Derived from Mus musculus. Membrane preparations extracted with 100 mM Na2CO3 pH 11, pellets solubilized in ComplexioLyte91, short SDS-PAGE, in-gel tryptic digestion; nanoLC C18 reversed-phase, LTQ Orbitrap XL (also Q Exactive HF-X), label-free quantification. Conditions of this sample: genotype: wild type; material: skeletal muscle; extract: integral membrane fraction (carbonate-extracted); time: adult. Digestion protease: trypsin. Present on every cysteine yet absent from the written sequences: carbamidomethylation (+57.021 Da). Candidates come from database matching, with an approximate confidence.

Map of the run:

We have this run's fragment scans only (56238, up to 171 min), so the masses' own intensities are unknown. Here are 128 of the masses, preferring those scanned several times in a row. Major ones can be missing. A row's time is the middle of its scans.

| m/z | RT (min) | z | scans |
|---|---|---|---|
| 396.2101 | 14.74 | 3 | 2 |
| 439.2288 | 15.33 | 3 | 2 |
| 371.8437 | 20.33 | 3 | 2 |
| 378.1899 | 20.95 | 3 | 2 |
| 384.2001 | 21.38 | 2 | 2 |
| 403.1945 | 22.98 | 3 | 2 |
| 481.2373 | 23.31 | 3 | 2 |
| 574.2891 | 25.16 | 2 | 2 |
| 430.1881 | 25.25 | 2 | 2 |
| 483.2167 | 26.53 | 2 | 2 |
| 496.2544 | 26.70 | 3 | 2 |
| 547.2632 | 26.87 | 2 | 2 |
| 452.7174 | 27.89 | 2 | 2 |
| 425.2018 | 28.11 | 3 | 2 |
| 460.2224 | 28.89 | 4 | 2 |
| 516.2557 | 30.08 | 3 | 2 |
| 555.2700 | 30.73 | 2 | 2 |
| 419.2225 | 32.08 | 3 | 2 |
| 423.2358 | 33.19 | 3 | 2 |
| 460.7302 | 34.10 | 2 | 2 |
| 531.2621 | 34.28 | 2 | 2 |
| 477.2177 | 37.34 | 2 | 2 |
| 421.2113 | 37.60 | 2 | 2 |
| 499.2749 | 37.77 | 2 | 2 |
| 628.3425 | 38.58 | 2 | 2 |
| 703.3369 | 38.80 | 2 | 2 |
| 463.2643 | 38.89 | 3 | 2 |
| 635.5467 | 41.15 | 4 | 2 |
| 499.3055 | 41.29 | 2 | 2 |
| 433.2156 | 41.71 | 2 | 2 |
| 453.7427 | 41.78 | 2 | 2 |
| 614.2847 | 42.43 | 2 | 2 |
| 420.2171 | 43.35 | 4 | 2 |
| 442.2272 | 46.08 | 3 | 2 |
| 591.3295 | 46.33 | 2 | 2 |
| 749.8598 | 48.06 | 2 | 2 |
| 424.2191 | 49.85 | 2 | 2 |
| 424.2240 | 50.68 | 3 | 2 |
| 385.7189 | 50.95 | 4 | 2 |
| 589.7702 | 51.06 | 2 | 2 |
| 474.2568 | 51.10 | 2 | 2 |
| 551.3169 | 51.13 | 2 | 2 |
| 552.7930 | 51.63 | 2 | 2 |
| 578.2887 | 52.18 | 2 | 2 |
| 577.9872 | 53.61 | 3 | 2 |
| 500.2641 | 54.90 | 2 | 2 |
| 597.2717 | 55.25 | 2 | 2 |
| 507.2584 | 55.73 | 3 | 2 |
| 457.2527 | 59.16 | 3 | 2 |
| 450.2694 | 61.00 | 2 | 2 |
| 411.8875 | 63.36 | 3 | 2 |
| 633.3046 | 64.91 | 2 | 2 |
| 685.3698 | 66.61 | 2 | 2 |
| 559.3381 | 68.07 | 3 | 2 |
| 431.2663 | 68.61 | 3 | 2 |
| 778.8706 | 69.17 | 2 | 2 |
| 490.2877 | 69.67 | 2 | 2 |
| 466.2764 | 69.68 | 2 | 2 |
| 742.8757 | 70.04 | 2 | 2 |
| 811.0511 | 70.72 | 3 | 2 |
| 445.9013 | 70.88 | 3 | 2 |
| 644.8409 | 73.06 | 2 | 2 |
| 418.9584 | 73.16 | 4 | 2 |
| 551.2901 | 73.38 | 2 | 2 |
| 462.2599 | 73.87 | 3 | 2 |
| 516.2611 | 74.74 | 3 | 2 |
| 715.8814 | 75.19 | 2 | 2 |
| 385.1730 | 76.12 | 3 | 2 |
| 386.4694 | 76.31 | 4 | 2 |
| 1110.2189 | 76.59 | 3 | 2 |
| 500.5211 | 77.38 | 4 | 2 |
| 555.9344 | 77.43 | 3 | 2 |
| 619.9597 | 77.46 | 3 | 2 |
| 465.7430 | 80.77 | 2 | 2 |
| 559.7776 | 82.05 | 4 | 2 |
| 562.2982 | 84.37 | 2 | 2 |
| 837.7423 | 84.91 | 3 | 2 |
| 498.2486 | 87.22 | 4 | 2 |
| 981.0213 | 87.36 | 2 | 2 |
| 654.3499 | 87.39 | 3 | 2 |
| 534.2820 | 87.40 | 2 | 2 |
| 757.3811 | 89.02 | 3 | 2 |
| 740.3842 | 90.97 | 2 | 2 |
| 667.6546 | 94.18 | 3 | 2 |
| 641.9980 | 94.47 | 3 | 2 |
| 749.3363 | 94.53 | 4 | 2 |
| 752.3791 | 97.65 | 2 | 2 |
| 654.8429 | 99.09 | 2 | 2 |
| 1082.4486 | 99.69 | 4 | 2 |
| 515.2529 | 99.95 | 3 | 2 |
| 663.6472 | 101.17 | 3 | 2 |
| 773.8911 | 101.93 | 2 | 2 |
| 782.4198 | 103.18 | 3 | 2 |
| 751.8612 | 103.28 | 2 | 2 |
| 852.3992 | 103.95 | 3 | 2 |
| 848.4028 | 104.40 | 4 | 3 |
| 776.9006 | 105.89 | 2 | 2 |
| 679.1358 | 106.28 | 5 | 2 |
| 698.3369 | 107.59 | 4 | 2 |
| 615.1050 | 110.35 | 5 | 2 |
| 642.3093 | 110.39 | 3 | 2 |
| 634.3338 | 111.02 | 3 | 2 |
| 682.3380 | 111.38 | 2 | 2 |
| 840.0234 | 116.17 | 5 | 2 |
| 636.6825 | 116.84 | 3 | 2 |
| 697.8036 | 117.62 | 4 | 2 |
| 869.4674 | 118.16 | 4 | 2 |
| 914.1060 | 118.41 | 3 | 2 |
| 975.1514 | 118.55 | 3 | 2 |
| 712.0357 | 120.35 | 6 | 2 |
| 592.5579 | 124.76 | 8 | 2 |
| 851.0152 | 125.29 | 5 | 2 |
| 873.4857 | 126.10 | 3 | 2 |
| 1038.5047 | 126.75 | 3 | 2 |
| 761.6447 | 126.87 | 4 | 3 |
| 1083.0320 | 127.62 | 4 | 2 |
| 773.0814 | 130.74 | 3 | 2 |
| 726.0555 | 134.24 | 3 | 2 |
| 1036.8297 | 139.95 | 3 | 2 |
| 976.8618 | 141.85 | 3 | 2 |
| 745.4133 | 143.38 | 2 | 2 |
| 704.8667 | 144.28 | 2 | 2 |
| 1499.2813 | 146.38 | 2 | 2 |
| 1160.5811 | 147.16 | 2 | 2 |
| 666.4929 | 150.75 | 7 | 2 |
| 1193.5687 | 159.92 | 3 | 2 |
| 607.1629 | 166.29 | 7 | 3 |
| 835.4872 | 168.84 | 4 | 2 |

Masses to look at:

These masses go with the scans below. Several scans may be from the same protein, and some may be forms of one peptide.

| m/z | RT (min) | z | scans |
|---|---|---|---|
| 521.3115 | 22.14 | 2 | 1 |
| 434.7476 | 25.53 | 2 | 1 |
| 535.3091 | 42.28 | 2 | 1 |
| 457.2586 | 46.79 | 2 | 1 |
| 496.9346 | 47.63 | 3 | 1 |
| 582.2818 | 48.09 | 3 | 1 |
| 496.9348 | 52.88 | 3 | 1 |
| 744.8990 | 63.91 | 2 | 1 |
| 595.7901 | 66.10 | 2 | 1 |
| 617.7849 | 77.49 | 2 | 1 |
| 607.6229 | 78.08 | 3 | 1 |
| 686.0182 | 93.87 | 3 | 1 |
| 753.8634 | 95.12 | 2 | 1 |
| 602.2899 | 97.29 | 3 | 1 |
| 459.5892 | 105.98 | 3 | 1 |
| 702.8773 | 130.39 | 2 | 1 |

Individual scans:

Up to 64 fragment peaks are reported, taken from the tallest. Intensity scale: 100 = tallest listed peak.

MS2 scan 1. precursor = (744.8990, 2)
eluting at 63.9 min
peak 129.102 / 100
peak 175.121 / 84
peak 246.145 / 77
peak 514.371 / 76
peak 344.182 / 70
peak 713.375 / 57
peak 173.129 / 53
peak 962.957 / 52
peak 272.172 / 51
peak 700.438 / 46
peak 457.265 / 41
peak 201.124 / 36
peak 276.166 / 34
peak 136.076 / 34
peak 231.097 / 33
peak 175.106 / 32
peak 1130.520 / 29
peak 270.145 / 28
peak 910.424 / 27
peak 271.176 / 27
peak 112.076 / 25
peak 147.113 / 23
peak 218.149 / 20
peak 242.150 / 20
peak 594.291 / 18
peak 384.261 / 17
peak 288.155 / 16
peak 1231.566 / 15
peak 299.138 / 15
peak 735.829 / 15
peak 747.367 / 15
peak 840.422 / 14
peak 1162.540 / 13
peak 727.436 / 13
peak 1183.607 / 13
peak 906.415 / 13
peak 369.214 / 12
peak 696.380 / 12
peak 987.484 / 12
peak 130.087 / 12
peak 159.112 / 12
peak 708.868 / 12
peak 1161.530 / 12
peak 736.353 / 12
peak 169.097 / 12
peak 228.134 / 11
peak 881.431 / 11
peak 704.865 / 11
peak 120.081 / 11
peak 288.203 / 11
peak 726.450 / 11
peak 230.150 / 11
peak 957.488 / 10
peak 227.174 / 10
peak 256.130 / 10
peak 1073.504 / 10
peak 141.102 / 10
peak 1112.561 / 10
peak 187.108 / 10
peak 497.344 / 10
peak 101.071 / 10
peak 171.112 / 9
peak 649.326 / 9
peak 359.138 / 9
Matches:
  SISVQQEKETIAK(+27.99) | very low, 20%
  SISVQQEK(+27.99)ETIAK | very low, 15%
  none of these | medium, 65%
Protein: ATP synthase peripheral stalk subunit b, mitochondrial (Atp5pb, Q9CQQ7), if the peptide is right
Annotation for the leading candidate: Q immonium = 101.071, a2 = 173.129, y1 = 175.106, b2 = 201.124, y2-H2O = 228.134, y2 = 246.145, b3-H2O = 270.145, b3 = 288.155, b4-H2O = 369.214, b12-NH3^2 = 649.326, y8-NH3 = 957.488, b10-H2O = 1112.561

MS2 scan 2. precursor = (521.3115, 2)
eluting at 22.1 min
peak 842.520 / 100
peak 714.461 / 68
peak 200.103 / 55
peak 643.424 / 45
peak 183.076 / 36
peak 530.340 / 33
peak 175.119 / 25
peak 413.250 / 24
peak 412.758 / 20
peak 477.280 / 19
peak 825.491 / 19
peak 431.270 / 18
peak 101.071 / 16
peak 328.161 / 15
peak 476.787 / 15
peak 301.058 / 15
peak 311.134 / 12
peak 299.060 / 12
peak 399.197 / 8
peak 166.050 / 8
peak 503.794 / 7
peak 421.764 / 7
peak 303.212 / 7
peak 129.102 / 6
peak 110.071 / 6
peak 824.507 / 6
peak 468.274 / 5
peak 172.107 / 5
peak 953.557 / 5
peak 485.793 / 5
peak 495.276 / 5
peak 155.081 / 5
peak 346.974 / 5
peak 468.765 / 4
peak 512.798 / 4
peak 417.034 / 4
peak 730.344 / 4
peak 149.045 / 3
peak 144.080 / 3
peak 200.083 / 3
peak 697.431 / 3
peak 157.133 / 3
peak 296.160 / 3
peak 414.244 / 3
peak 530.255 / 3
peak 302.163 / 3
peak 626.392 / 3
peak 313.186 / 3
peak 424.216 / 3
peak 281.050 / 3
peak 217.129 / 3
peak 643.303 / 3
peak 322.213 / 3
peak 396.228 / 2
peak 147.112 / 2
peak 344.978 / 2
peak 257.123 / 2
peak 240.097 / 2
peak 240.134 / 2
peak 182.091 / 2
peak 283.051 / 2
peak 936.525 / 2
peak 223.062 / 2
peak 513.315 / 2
Matches:
  AQQALVQKR | high, 99%
Protein: ATP synthase peripheral stalk subunit b, mitochondrial (Atp5pb, Q9CQQ7)
Annotation: Q immonium = 101.071, a2 = 172.107, y1 = 175.119, b2-H2O = 182.091, b2-NH3 = 183.076, b2 = 200.103, int QQ = 257.123, y2 = 303.212, b3-NH3 = 311.134, int QAL = 313.186, y5^2 = 322.213, b3 = 328.161, b4 = 399.197, y7-NH3^2 = 413.250, y3-NH3 = 414.244, y7^2 = 421.764, y3 = 431.270, y8-NH3^2 = 477.280, y8^2 = 485.793, precursor-NH3^2 = 512.798, y4-NH3 = 513.315, y4 = 530.340, y5-NH3 = 626.392, y5 = 643.424, y6-NH3 = 697.431, y6 = 714.461, y7-NH3 = 825.491, y7 = 842.520, y8-NH3 = 953.557

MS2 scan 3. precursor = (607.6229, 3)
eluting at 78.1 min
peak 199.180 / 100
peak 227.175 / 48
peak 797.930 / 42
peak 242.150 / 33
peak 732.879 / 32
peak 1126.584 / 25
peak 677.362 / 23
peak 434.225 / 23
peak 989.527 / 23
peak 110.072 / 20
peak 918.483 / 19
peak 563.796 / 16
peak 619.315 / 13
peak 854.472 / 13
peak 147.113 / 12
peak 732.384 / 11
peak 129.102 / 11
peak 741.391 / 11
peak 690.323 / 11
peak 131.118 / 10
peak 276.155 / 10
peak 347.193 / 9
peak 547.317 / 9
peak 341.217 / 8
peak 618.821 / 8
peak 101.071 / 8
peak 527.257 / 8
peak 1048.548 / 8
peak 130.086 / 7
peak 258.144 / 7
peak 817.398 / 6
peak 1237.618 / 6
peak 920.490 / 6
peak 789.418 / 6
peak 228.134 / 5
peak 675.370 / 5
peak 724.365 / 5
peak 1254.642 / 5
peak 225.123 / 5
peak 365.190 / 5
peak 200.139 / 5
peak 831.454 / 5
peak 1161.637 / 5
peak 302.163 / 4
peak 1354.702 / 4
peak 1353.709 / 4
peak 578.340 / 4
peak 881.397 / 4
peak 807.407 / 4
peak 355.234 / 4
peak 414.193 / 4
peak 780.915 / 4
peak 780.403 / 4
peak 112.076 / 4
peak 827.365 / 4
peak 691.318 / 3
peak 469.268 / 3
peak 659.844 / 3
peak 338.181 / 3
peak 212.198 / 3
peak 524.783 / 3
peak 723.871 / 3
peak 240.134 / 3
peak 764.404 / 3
Matches: not identified

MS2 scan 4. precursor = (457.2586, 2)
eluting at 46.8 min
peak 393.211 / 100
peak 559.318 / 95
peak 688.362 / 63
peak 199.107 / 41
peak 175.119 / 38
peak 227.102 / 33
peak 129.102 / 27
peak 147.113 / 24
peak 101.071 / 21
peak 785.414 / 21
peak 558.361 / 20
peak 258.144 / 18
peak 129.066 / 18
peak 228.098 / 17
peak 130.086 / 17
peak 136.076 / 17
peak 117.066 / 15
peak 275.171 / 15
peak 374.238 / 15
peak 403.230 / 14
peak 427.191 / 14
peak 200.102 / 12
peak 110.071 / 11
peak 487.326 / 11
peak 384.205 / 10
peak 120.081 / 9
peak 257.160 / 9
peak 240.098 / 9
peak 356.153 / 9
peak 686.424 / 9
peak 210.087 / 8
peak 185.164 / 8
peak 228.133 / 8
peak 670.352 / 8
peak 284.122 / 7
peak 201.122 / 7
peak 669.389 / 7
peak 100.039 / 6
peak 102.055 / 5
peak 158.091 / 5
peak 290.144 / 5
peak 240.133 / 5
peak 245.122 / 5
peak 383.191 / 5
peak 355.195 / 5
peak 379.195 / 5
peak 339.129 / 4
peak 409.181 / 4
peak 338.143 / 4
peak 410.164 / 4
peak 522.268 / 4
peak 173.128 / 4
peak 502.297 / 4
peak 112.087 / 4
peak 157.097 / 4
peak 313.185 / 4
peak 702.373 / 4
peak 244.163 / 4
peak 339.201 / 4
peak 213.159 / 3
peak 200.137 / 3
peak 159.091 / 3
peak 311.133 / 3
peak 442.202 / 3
Matches:
  (+27.99)-AQQALVQK | medium, 80%
  none of these | very low, 20%
Protein: ATP synthase peripheral stalk subunit b, mitochondrial (Atp5pb, Q9CQQ7), if the peptide is right
Annotation: b1 = 100.039, Q immonium = 101.071, y1-H2O = 129.102, y1-NH3 = 130.086, y1 = 147.113, a2 = 200.102, b2-H2O = 210.087, b2 = 228.098, y4^2 = 244.163, y2-H2O = 257.160, y2-NH3 = 258.144, y2 = 275.171, int QAL = 313.185, b3-H2O = 338.143, b3-NH3 = 339.129, b3 = 356.153, y3 = 374.238, b4-H2O = 409.181, b4-NH3 = 410.164, b4 = 427.191, y4 = 487.326, b5-H2O = 522.268, y5 = 558.361, y6-NH3 = 669.389, y6 = 686.424

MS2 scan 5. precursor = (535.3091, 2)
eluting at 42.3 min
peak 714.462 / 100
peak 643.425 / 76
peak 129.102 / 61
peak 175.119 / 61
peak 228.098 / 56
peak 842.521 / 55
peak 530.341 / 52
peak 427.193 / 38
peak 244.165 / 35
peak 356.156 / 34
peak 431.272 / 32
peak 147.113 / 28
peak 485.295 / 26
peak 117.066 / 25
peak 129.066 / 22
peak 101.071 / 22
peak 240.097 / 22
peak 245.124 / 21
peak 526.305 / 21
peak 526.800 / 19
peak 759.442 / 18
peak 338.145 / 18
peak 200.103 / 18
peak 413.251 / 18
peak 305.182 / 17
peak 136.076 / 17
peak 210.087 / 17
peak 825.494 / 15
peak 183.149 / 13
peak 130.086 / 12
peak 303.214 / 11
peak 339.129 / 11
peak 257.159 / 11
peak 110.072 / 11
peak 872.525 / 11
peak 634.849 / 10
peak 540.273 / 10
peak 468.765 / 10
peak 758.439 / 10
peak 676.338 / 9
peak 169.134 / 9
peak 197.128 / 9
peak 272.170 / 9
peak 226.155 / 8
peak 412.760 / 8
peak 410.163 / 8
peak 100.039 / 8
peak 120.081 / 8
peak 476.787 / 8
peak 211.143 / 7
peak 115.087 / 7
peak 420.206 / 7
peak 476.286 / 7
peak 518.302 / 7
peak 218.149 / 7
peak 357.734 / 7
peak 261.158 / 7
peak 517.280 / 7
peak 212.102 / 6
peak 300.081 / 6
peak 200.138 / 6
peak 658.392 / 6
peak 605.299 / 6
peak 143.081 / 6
Compared with scan 2, the neutral mass is about 28.00 Da heavier. Shared peaks include that scan's y1, y2, y3, y4, y5, y6 and y7. Moved by the same mass: that scan's b2 to 228.098, b3 to 356.156, b4 to 427.193.
Matches:
  (+27.99)-AQQALVQKR | fairly high, 85%
  none of these | very low, 15%
Protein: ATP synthase peripheral stalk subunit b, mitochondrial (Atp5pb, Q9CQQ7)
Annotation: b1 = 100.039, Q immonium = 101.071, y1 = 175.119, a2 = 200.103, b2-H2O = 210.087, b2 = 228.098, y4-NH3^2 = 257.159, y2 = 303.214, b3-H2O = 338.145, b3-NH3 = 339.129, b3 = 356.156, y6^2 = 357.734, b4-NH3 = 410.163, y7-NH3^2 = 413.251, b4 = 427.193, y3 = 431.272, precursor-H2O^2 = 526.305, precursor-NH3^2 = 526.800, y4 = 530.341, b5 = 540.273, y5 = 643.425, y6 = 714.462, y7-NH3 = 825.494, y7 = 842.521

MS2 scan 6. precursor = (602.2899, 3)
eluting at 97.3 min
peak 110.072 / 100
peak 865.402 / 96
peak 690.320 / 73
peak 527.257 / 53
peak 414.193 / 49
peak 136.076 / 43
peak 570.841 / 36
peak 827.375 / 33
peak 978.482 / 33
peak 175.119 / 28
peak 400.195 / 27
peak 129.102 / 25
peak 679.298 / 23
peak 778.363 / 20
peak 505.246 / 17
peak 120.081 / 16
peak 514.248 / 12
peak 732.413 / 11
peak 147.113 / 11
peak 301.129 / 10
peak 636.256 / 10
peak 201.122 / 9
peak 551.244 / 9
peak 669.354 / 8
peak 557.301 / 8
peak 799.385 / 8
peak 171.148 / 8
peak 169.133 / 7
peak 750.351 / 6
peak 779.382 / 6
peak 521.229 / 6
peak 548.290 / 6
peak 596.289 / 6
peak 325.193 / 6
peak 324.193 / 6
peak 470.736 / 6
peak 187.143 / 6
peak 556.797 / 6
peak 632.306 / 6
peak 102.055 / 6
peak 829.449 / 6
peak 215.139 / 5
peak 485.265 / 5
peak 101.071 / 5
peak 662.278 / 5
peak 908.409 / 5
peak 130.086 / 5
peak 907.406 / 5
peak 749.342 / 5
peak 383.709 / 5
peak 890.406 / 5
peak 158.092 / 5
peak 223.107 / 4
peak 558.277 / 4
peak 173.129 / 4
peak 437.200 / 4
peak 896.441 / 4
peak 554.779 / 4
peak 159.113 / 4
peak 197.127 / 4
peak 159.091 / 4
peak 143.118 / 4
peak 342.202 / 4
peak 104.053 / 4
Matches:
  (+27.99)-NRLDYHISVQNMMR | medium, 80%
  none of these | very low, 20%
Protein: ATP synthase peripheral stalk subunit b, mitochondrial (Atp5pb, Q9CQQ7), if the peptide is right
Annotation: Q immonium = 101.071, M immonium = 104.053, H immonium = 110.072, Y immonium = 136.076, y1-NH3 = 158.092, int IS-CO = 173.129, y1 = 175.119, int IS = 201.122, int YH = 301.129, b6^2 = 414.193, y3 = 437.200, b7^2 = 470.736, b8-H2O^2 = 505.246, b8^2 = 514.248, b4 = 527.257, y4 = 551.244, b9-H2O^2 = 554.779, y9^2 = 558.277, precursor-H2O^3 = 596.289, y5-NH3 = 662.278, y5 = 679.298, b5 = 690.320, b12^2 = 750.351, y6 = 778.363, a6 = 799.385, b6 = 827.375, y7 = 865.402, y8 = 978.482

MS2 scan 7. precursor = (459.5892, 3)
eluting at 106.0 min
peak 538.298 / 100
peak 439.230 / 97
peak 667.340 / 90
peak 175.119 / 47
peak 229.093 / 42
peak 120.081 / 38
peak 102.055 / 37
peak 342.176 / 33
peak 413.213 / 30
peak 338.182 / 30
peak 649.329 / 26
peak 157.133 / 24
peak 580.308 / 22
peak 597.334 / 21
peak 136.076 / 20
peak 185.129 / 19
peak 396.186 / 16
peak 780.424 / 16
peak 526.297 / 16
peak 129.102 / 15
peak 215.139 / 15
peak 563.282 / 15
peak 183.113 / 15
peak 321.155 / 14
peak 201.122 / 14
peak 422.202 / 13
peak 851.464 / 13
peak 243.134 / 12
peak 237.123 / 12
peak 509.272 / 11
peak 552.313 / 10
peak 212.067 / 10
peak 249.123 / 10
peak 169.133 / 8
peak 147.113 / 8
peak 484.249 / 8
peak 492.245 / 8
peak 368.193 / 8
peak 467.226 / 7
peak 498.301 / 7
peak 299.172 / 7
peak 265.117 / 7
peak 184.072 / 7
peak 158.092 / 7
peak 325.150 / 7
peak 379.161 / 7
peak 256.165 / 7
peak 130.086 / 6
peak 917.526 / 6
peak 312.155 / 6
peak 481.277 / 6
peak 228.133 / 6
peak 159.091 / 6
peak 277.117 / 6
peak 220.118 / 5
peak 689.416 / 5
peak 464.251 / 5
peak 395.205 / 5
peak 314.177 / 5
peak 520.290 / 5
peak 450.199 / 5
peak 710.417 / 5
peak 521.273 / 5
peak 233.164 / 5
Matches:
  NNIALALEVTYR | high, 99%
Protein: ATP synthase peripheral stalk subunit b, mitochondrial (Atp5pb, Q9CQQ7)
Annotation: E immonium = 102.055, Y immonium = 136.076, int IA-CO = 157.133, y1-NH3 = 158.092, y1 = 175.119, int VT-H2O = 183.113, int IA = 185.129, int VT = 201.122, b2-NH3 = 212.067, int LE-CO = 215.139, y3^2 = 220.118, int NI = 228.133, b2 = 229.093, int TY-CO = 237.123, int LE = 243.134, int ALA = 256.165, int TY = 265.117, int NIA = 299.172, y2-NH3 = 321.155, b3-NH3 = 325.150, y2 = 338.182, b3 = 342.176, b4-H2O = 395.205, b4-NH3 = 396.186, b4 = 413.213, y3-NH3 = 422.202, y3 = 439.230, a5 = 498.301, b5-NH3 = 509.272, y4-H2O = 520.290, y4-NH3 = 521.273, b5 = 526.297, y4 = 538.298, b6-NH3 = 580.308, b6 = 597.334, y5-H2O = 649.329, y5 = 667.340, b7 = 710.417, y6 = 780.424, y7 = 851.464

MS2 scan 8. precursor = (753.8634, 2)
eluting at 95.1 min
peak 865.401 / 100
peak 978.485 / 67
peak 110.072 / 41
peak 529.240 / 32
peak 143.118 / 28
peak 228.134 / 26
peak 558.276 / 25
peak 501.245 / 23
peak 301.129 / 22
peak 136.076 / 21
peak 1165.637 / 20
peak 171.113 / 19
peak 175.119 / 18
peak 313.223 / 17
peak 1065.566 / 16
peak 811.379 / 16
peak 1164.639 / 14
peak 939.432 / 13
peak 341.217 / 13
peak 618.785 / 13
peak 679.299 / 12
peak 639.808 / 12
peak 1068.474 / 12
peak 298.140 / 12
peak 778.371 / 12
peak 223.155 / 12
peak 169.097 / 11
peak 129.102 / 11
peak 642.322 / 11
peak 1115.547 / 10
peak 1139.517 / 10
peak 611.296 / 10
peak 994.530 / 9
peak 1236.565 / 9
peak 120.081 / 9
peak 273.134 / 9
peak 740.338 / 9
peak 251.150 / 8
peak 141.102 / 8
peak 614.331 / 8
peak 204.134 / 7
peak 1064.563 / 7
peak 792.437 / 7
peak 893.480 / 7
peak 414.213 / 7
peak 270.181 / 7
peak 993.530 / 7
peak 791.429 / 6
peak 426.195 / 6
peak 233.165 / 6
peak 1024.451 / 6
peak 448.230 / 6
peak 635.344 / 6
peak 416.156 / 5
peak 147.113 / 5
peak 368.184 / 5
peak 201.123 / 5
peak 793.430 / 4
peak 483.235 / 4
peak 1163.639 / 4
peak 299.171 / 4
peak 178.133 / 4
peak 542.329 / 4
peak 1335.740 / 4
Matches:
  LDYHISVQNMMR | high, 99%
Protein: ATP synthase peripheral stalk subunit b, mitochondrial (Atp5pb, Q9CQQ7)
Annotation: H immonium = 110.072, Y immonium = 136.076, y1 = 175.119, a2 = 201.123, int HI-CO = 223.155, int VQ = 228.134, int HI = 251.150, int YH-CO = 273.134, int YH = 301.129, int YHI = 414.213, int DYH = 416.156, a4 = 501.245, b4 = 529.240, y9^2 = 558.276, a5 = 614.331, y10^2 = 639.808, b5 = 642.322, y5 = 679.299, y6 = 778.371, y7 = 865.401, y8 = 978.485, y9 = 1115.547

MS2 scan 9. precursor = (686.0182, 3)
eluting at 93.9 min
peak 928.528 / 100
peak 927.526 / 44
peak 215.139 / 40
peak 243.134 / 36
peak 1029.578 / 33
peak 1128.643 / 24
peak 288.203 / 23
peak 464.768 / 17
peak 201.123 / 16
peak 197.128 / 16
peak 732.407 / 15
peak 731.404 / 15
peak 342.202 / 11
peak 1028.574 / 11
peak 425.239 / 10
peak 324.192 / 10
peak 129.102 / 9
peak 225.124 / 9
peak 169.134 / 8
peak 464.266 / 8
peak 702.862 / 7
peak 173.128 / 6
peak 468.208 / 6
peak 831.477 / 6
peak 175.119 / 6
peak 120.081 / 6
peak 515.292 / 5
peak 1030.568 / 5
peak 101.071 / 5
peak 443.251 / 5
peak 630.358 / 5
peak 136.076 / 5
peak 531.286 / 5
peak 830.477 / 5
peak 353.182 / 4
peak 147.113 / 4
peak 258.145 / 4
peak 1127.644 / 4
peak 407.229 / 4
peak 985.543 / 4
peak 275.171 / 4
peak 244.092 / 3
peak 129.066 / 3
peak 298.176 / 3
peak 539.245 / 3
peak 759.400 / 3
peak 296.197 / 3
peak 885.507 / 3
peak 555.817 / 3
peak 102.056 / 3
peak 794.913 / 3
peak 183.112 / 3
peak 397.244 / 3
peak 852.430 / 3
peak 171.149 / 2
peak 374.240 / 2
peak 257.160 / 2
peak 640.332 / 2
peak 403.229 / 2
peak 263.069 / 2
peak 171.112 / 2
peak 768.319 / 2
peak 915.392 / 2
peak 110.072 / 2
Matches:
  (-17.03)-QIQDAIDM(+15.99)EKAQQALVQK | fairly high, 90%
Protein: ATP synthase peripheral stalk subunit b, mitochondrial (Atp5pb, Q9CQQ7)
Annotation: Q immonium = 101.071, E immonium = 102.056, y1-H2O = 129.102, y1 = 147.113, a2 = 197.128, b2 = 225.124, y2-H2O = 257.160, y2-NH3 = 258.145, y2 = 275.171, b3 = 353.182, y3 = 374.240, b4 = 468.208, b5 = 539.245, y12^2 = 702.862, y13^2 = 759.400, y14^2 = 794.913, y15^2 = 852.430, y8 = 885.507
Another precursor seems to contribute: EIVTPVTVQDLR/2 at m/z 685.39, with y1 = 175.119, b2 = 243.134, y2 = 288.203, b3 = 342.202, y3 = 403.229, b4 = 443.251, y4 = 531.286, y5 = 630.358, y6 = 731.404, y7 = 830.477, y8 = 927.526, y9 = 1028.574, y10 = 1127.644

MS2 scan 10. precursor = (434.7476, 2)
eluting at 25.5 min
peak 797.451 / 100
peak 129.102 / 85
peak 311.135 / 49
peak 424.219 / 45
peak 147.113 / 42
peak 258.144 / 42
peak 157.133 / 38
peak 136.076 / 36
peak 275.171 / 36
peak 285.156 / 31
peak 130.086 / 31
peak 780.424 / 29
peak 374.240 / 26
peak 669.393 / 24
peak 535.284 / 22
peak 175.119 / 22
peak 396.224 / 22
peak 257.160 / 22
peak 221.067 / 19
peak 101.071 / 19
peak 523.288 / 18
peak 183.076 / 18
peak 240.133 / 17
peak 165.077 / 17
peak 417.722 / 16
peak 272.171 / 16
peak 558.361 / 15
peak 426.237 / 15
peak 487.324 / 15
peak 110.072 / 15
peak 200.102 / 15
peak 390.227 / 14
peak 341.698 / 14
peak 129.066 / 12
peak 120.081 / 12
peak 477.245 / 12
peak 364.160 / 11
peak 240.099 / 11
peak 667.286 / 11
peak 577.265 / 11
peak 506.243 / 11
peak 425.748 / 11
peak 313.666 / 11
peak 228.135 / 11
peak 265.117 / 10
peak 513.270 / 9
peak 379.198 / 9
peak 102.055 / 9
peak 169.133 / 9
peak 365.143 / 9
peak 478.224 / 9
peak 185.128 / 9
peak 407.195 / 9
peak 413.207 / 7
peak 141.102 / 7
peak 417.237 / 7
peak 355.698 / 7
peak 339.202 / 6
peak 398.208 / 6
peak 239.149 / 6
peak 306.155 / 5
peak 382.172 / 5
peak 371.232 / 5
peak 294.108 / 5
Against scan 9, this peptide measures about 1187.55 Da lighter. Shared peaks include scan 9's y1, y2 and y3.
Matches:
  AQQ(-17.03)ALVQK | medium, 70%
  none of these | very low, 30%
Protein: ATP synthase peripheral stalk subunit b, mitochondrial (Atp5pb, Q9CQQ7), if the peptide is right
Annotation: Q immonium = 101.071, y1-H2O = 129.102, y1-NH3 = 130.086, y1 = 147.113, int AL-CO = 157.133, b2-NH3 = 183.076, int AL = 185.128, b2 = 200.102, int VQ = 228.135, int QQ(-17.03) = 240.099, y2-H2O = 257.160, y2-NH3 = 258.144, y2 = 275.171, b3-NH3 = 294.108, b3 = 311.135, b4-H2O = 364.160, b4-NH3 = 365.143, y3 = 374.240, b4 = 382.172, int QQ(-17.03)AL = 424.219, precursor-NH3^2 = 426.237, b5-H2O = 477.245, b5-NH3 = 478.224, y4 = 487.324, y5 = 558.361, y6 = 669.393, y7-NH3 = 780.424, y7 = 797.451

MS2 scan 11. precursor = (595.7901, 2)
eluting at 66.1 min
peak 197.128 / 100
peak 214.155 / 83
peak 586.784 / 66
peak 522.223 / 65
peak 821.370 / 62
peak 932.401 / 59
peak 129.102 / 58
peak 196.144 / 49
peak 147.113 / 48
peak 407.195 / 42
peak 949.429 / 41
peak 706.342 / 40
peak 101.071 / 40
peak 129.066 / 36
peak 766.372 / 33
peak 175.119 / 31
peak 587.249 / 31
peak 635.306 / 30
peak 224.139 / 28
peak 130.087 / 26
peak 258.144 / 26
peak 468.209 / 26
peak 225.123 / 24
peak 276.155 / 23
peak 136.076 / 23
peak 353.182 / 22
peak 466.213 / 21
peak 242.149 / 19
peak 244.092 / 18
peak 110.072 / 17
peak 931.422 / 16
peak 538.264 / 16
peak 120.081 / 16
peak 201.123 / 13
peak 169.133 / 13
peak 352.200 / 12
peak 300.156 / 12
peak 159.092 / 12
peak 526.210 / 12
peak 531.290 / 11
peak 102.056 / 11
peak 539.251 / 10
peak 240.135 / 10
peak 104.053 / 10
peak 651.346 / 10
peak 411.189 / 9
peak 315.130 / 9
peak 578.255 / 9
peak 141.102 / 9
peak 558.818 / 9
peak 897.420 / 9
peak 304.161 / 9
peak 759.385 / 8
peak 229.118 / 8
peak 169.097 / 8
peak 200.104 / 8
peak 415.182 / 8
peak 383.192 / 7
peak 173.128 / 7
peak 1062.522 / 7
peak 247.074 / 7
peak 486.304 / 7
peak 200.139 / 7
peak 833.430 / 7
Matches:
  QIQDAIDMEK | high, 99%
Protein: ATP synthase peripheral stalk subunit b, mitochondrial (Atp5pb, Q9CQQ7)
Annotation: a1 = 101.071, E immonium = 102.056, M immonium = 104.053, y1-H2O = 129.102, y1-NH3 = 130.087, y1 = 147.113, int ID-CO = 201.123, a2 = 214.155, b2-H2O = 224.139, b2-NH3 = 225.123, int ID = 229.118, b2 = 242.149, int QD = 244.092, int DM = 247.074, y2-H2O = 258.144, y2 = 276.155, int DAI = 300.156, int QDA = 315.130, b3-H2O = 352.200, b3-NH3 = 353.182, y3 = 407.195, y7^2 = 411.189, int DAID = 415.182, y8-H2O^2 = 466.213, b4-NH3 = 468.209, y4 = 522.223, b5-H2O = 538.264, b5-NH3 = 539.251, precursor-H2O^2 = 586.784, y5 = 635.306, b6-H2O = 651.346, y6 = 706.342, b7-H2O = 766.372, y7 = 821.370, b8-H2O = 897.420, y8-H2O = 931.422, y8-NH3 = 932.401, y8 = 949.429

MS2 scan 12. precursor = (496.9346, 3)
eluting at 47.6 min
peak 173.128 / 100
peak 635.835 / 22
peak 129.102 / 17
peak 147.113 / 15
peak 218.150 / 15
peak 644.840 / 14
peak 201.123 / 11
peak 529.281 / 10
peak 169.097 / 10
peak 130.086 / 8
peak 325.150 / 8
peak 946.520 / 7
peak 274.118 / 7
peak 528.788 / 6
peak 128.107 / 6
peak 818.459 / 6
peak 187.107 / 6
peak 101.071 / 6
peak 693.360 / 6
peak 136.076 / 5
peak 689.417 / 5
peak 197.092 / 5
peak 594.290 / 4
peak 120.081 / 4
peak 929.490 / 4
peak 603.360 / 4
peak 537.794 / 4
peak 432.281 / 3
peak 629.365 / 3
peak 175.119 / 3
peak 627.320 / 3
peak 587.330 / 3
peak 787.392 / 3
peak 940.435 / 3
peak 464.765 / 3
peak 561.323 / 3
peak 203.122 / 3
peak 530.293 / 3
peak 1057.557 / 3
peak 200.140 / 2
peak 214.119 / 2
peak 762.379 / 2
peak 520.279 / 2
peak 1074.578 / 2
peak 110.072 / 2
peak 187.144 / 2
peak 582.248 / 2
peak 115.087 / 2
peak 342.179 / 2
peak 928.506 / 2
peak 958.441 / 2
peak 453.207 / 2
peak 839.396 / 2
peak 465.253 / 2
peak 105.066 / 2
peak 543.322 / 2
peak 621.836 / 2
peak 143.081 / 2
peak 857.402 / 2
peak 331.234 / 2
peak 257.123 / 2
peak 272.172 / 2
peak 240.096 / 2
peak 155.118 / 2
Matches:
  SIS(+27.99)VQQEKETIAK | fairly high, 90%
Protein: ATP synthase peripheral stalk subunit b, mitochondrial (Atp5pb, Q9CQQ7)
Annotation: Q immonium = 101.071, y1-H2O = 129.102, y1-NH3 = 130.086, y1 = 147.113, a2 = 173.128, y2-H2O = 200.140, b2 = 201.123, y2 = 218.150, int QQ = 257.123, y3 = 331.234, y4 = 432.281, y8-NH3^2 = 465.253, y9-H2O^2 = 528.788, y9-NH3^2 = 529.281, y9^2 = 537.794, y5 = 561.323, y10^2 = 587.330, b11-H2O^2 = 627.320, y11-H2O^2 = 635.835, y11^2 = 644.840, y6 = 689.417, y7 = 818.459, y8-H2O = 928.506, y8-NH3 = 929.490, y8 = 946.520, y9-NH3 = 1057.557, y9 = 1074.578

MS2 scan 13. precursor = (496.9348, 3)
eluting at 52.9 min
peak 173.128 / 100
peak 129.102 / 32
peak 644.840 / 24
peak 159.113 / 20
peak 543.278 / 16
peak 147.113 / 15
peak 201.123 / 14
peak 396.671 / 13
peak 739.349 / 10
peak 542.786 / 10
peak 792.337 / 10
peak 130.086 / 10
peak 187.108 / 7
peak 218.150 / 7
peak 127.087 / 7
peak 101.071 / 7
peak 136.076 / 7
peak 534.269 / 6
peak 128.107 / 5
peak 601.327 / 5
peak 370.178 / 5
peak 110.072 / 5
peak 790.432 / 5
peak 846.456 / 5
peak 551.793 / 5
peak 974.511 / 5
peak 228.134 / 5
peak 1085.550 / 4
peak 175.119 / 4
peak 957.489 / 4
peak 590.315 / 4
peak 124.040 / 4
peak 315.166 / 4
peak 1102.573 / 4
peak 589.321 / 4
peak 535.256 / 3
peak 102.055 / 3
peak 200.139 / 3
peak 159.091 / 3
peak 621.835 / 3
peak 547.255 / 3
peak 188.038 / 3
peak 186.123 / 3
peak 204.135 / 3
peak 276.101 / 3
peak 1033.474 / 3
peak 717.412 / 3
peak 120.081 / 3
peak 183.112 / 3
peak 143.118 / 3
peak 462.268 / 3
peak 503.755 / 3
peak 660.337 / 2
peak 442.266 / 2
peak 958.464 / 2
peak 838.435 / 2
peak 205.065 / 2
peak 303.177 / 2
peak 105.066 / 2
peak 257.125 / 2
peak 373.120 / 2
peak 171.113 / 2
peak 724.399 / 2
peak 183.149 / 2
The same precursor as scan 12, but 5 min later. A modification may sit on another residue here, which would move the fragments between the two sites. The peaks in common include scan 12's b2, y1, y2 and y11^2.
Matches:
  SISVQQEKET(+27.99)IAK | fairly high, 85%
  none of these | very low, 15%
Protein: ATP synthase peripheral stalk subunit b, mitochondrial (Atp5pb, Q9CQQ7)
Annotation: Q immonium = 101.071, E immonium = 102.055, y1-H2O = 129.102, y1-NH3 = 130.086, y1 = 147.113, int SV-CO = 159.113, a2 = 173.128, b2-H2O = 183.112, int SV = 187.108, y2-H2O = 200.139, b2 = 201.123, y2 = 218.150, int VQ = 228.134, int QQ = 257.125, int SVQ = 315.166, y4-H2O = 442.266, y9-H2O^2 = 542.786, y9-NH3^2 = 543.278, y9^2 = 551.793, y5 = 589.321, y10^2 = 601.327, y11^2 = 644.840, y6 = 717.412, y7 = 846.456, y8-NH3 = 957.489, y8 = 974.511, y9-NH3 = 1085.550, y9 = 1102.573

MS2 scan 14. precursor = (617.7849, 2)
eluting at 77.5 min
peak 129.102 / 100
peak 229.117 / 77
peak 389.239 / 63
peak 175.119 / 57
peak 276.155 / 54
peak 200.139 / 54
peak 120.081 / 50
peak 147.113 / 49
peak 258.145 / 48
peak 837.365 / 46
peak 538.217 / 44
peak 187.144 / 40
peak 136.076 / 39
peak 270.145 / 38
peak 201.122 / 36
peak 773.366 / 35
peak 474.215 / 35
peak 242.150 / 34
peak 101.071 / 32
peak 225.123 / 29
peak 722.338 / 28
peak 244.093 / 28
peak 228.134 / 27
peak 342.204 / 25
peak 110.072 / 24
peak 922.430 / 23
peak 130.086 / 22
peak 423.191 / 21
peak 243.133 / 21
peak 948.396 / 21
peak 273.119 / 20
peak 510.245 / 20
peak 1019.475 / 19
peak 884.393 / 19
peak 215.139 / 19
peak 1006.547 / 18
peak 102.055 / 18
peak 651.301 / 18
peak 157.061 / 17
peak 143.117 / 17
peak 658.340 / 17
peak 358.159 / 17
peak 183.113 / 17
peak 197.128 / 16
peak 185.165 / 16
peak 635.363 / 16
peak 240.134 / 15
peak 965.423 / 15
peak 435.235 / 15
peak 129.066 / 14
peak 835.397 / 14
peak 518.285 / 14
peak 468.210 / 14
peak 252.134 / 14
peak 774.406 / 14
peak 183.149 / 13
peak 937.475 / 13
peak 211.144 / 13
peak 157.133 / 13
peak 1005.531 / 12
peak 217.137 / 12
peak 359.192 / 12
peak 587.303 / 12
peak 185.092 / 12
Matches:
  (+27.99)-QIQDAIDM(+15.99)EK | fairly high, 85%
  none of these | very low, 15%
Protein: ATP synthase peripheral stalk subunit b, mitochondrial (Atp5pb, Q9CQQ7)
Annotation: Q immonium = 101.071, E immonium = 102.055, a1 = 129.066, y1-H2O = 129.102, y1-NH3 = 130.086, y1 = 147.113, b1 = 157.061, a2 = 242.150, b2-H2O = 252.134, y2-H2O = 258.145, b2 = 270.145, y2 = 276.155, y3-CH4SO = 359.192, y3 = 423.191, y8-H2O^2 = 474.215, y4 = 538.217, y5-CH4SO = 587.303, y5 = 651.301, y6-CH4SO = 658.340, y6 = 722.338, y7-CH4SO = 773.366, y7 = 837.365, y8-NH3 = 948.396, y8 = 965.423

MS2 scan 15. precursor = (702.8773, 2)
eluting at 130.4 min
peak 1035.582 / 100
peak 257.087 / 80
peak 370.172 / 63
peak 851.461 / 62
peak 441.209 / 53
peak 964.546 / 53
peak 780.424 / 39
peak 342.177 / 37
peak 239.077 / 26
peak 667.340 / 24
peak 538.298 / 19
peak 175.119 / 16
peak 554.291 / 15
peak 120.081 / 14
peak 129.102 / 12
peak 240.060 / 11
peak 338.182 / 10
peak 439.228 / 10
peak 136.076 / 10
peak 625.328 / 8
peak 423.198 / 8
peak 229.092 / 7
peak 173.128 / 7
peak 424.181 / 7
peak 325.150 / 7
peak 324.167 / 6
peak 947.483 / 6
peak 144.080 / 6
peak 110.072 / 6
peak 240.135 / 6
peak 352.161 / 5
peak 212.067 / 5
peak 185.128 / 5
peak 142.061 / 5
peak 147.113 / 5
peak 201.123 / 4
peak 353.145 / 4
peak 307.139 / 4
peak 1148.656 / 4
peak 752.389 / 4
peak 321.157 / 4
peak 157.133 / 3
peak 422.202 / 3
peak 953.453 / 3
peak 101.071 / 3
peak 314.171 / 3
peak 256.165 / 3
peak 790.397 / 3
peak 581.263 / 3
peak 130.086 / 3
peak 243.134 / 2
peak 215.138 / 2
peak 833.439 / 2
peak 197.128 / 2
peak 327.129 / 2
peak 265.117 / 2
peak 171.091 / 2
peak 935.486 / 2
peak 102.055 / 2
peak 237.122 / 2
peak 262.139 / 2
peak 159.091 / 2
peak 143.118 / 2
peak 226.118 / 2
Relative to scan 7, this peptide measures about 27.99 Da heavier. Recurring here: that scan's y1, y2, y3, y4, y5, y6 and y7. Moved by the same mass: scan 7's b2 to 257.087, b3 to 370.172, b4 to 441.209, b5 to 554.291, b6 to 625.328.
Matches:
  (+27.99)-NNIALALEVTYR | medium, 75%
  none of these | very low, 25%
Protein: ATP synthase peripheral stalk subunit b, mitochondrial (Atp5pb, Q9CQQ7), if the peptide is right
Annotation: E immonium = 102.055, Y immonium = 136.076, int IA-CO = 157.133, int VT-CO = 173.128, y1 = 175.119, int IA = 185.128, int VT = 201.123, int LE-CO = 215.138, a2 = 229.092, int TY-CO = 237.122, b2-H2O = 239.077, b2-NH3 = 240.060, int LE = 243.134, int ALA = 256.165, b2 = 257.087, int TY = 265.117, int ALE = 314.171, y2-NH3 = 321.157, y2 = 338.182, a3 = 342.177, b3-H2O = 352.161, b3-NH3 = 353.145, b3 = 370.172, y3-NH3 = 422.202, b4-H2O = 423.198, b4-NH3 = 424.181, y3 = 439.228, b4 = 441.209, y4 = 538.298, b5 = 554.291, b6 = 625.328, y5 = 667.340, y6 = 780.424, y7 = 851.461, y8 = 964.546, y9 = 1035.582, y10 = 1148.656

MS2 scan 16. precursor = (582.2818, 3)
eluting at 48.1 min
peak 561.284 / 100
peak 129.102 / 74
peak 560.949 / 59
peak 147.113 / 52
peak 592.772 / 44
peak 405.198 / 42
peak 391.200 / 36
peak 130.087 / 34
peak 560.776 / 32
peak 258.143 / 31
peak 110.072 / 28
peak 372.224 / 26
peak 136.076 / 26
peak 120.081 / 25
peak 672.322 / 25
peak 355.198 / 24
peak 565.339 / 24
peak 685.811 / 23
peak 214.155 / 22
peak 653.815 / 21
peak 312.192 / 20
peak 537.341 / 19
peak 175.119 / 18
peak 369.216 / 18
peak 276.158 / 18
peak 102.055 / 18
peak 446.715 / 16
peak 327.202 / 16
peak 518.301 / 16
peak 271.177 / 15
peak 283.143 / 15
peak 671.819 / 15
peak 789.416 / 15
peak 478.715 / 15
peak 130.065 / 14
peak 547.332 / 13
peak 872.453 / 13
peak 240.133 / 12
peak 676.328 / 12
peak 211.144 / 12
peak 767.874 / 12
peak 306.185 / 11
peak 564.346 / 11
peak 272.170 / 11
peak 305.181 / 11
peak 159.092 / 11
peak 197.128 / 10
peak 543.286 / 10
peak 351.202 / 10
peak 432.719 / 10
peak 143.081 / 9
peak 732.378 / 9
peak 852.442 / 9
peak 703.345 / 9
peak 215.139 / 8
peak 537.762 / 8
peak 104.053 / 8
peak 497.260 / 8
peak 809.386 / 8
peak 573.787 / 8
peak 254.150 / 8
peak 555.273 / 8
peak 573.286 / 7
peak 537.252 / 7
Matches:
  RKEEEHM(+15.99)IDWVEK | high, 99%
Protein: ATP synthase peripheral stalk subunit b, mitochondrial (Atp5pb, Q9CQQ7)
Annotation: E immonium = 102.055, M immonium = 104.053, H immonium = 110.072, y1-H2O = 129.102, y1-NH3 = 130.087, y1 = 147.113, W immonium = 159.092, y2-H2O = 258.143, y2 = 276.158, b6^2 = 405.198, b7^2 = 478.715, y8^2 = 537.252, b4 = 543.286, precursor-CH4SO^3 = 560.949, precursor-CH4SO^3 13C = 561.284, b9^2 = 592.772, b5 = 672.322, y5 = 676.328, b10^2 = 685.811, y6 = 789.416, b6 = 809.386, y7-CH4SO = 872.453

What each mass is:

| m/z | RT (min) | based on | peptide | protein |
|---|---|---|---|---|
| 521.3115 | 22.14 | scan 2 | AQQALVQKR | Atp5pb |
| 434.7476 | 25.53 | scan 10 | AQQ(-17.03)ALVQK (uncertain) | Atp5pb, if the peptide is right |
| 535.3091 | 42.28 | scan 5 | (+27.99)-AQQALVQKR | Atp5pb |
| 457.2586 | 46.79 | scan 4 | (+27.99)-AQQALVQK (uncertain) | Atp5pb, if the peptide is right |
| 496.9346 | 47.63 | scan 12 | SIS(+27.99)VQQEKETIAK | Atp5pb |
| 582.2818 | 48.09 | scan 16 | RKEEEHM(+15.99)IDWVEK | Atp5pb |
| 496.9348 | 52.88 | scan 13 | SISVQQEKET(+27.99)IAK | Atp5pb |
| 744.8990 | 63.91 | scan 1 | SISVQQEKETIAK(+27.99) (only a guess) | Atp5pb, if the peptide is right |
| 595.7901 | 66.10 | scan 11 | QIQDAIDMEK | Atp5pb |
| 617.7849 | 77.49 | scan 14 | (+27.99)-QIQDAIDM(+15.99)EK | Atp5pb |
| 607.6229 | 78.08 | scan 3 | unlabelled | - |
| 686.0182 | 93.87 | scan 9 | (-17.03)-QIQDAIDM(+15.99)EKAQQALVQK | Atp5pb |
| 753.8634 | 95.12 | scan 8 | LDYHISVQNMMR | Atp5pb |
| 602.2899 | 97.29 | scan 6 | (+27.99)-NRLDYHISVQNMMR (uncertain) | Atp5pb, if the peptide is right |
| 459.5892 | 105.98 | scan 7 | NNIALALEVTYR | Atp5pb |
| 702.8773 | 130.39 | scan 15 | (+27.99)-NNIALALEVTYR (uncertain) | Atp5pb, if the peptide is right |

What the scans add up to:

- Scans 2, 5, 7, 8, 9, 11, 12, 13, 14 and 16: 7 peptides of ATP synthase peripheral stalk subunit b, mitochondrial (Atp5pb, Q9CQQ7). These scans cover residues 145-163, 172-183, 197-221 and 226-238 of its 256 residues. Scans 1, 4, 6, 10 and 15 may belong here too.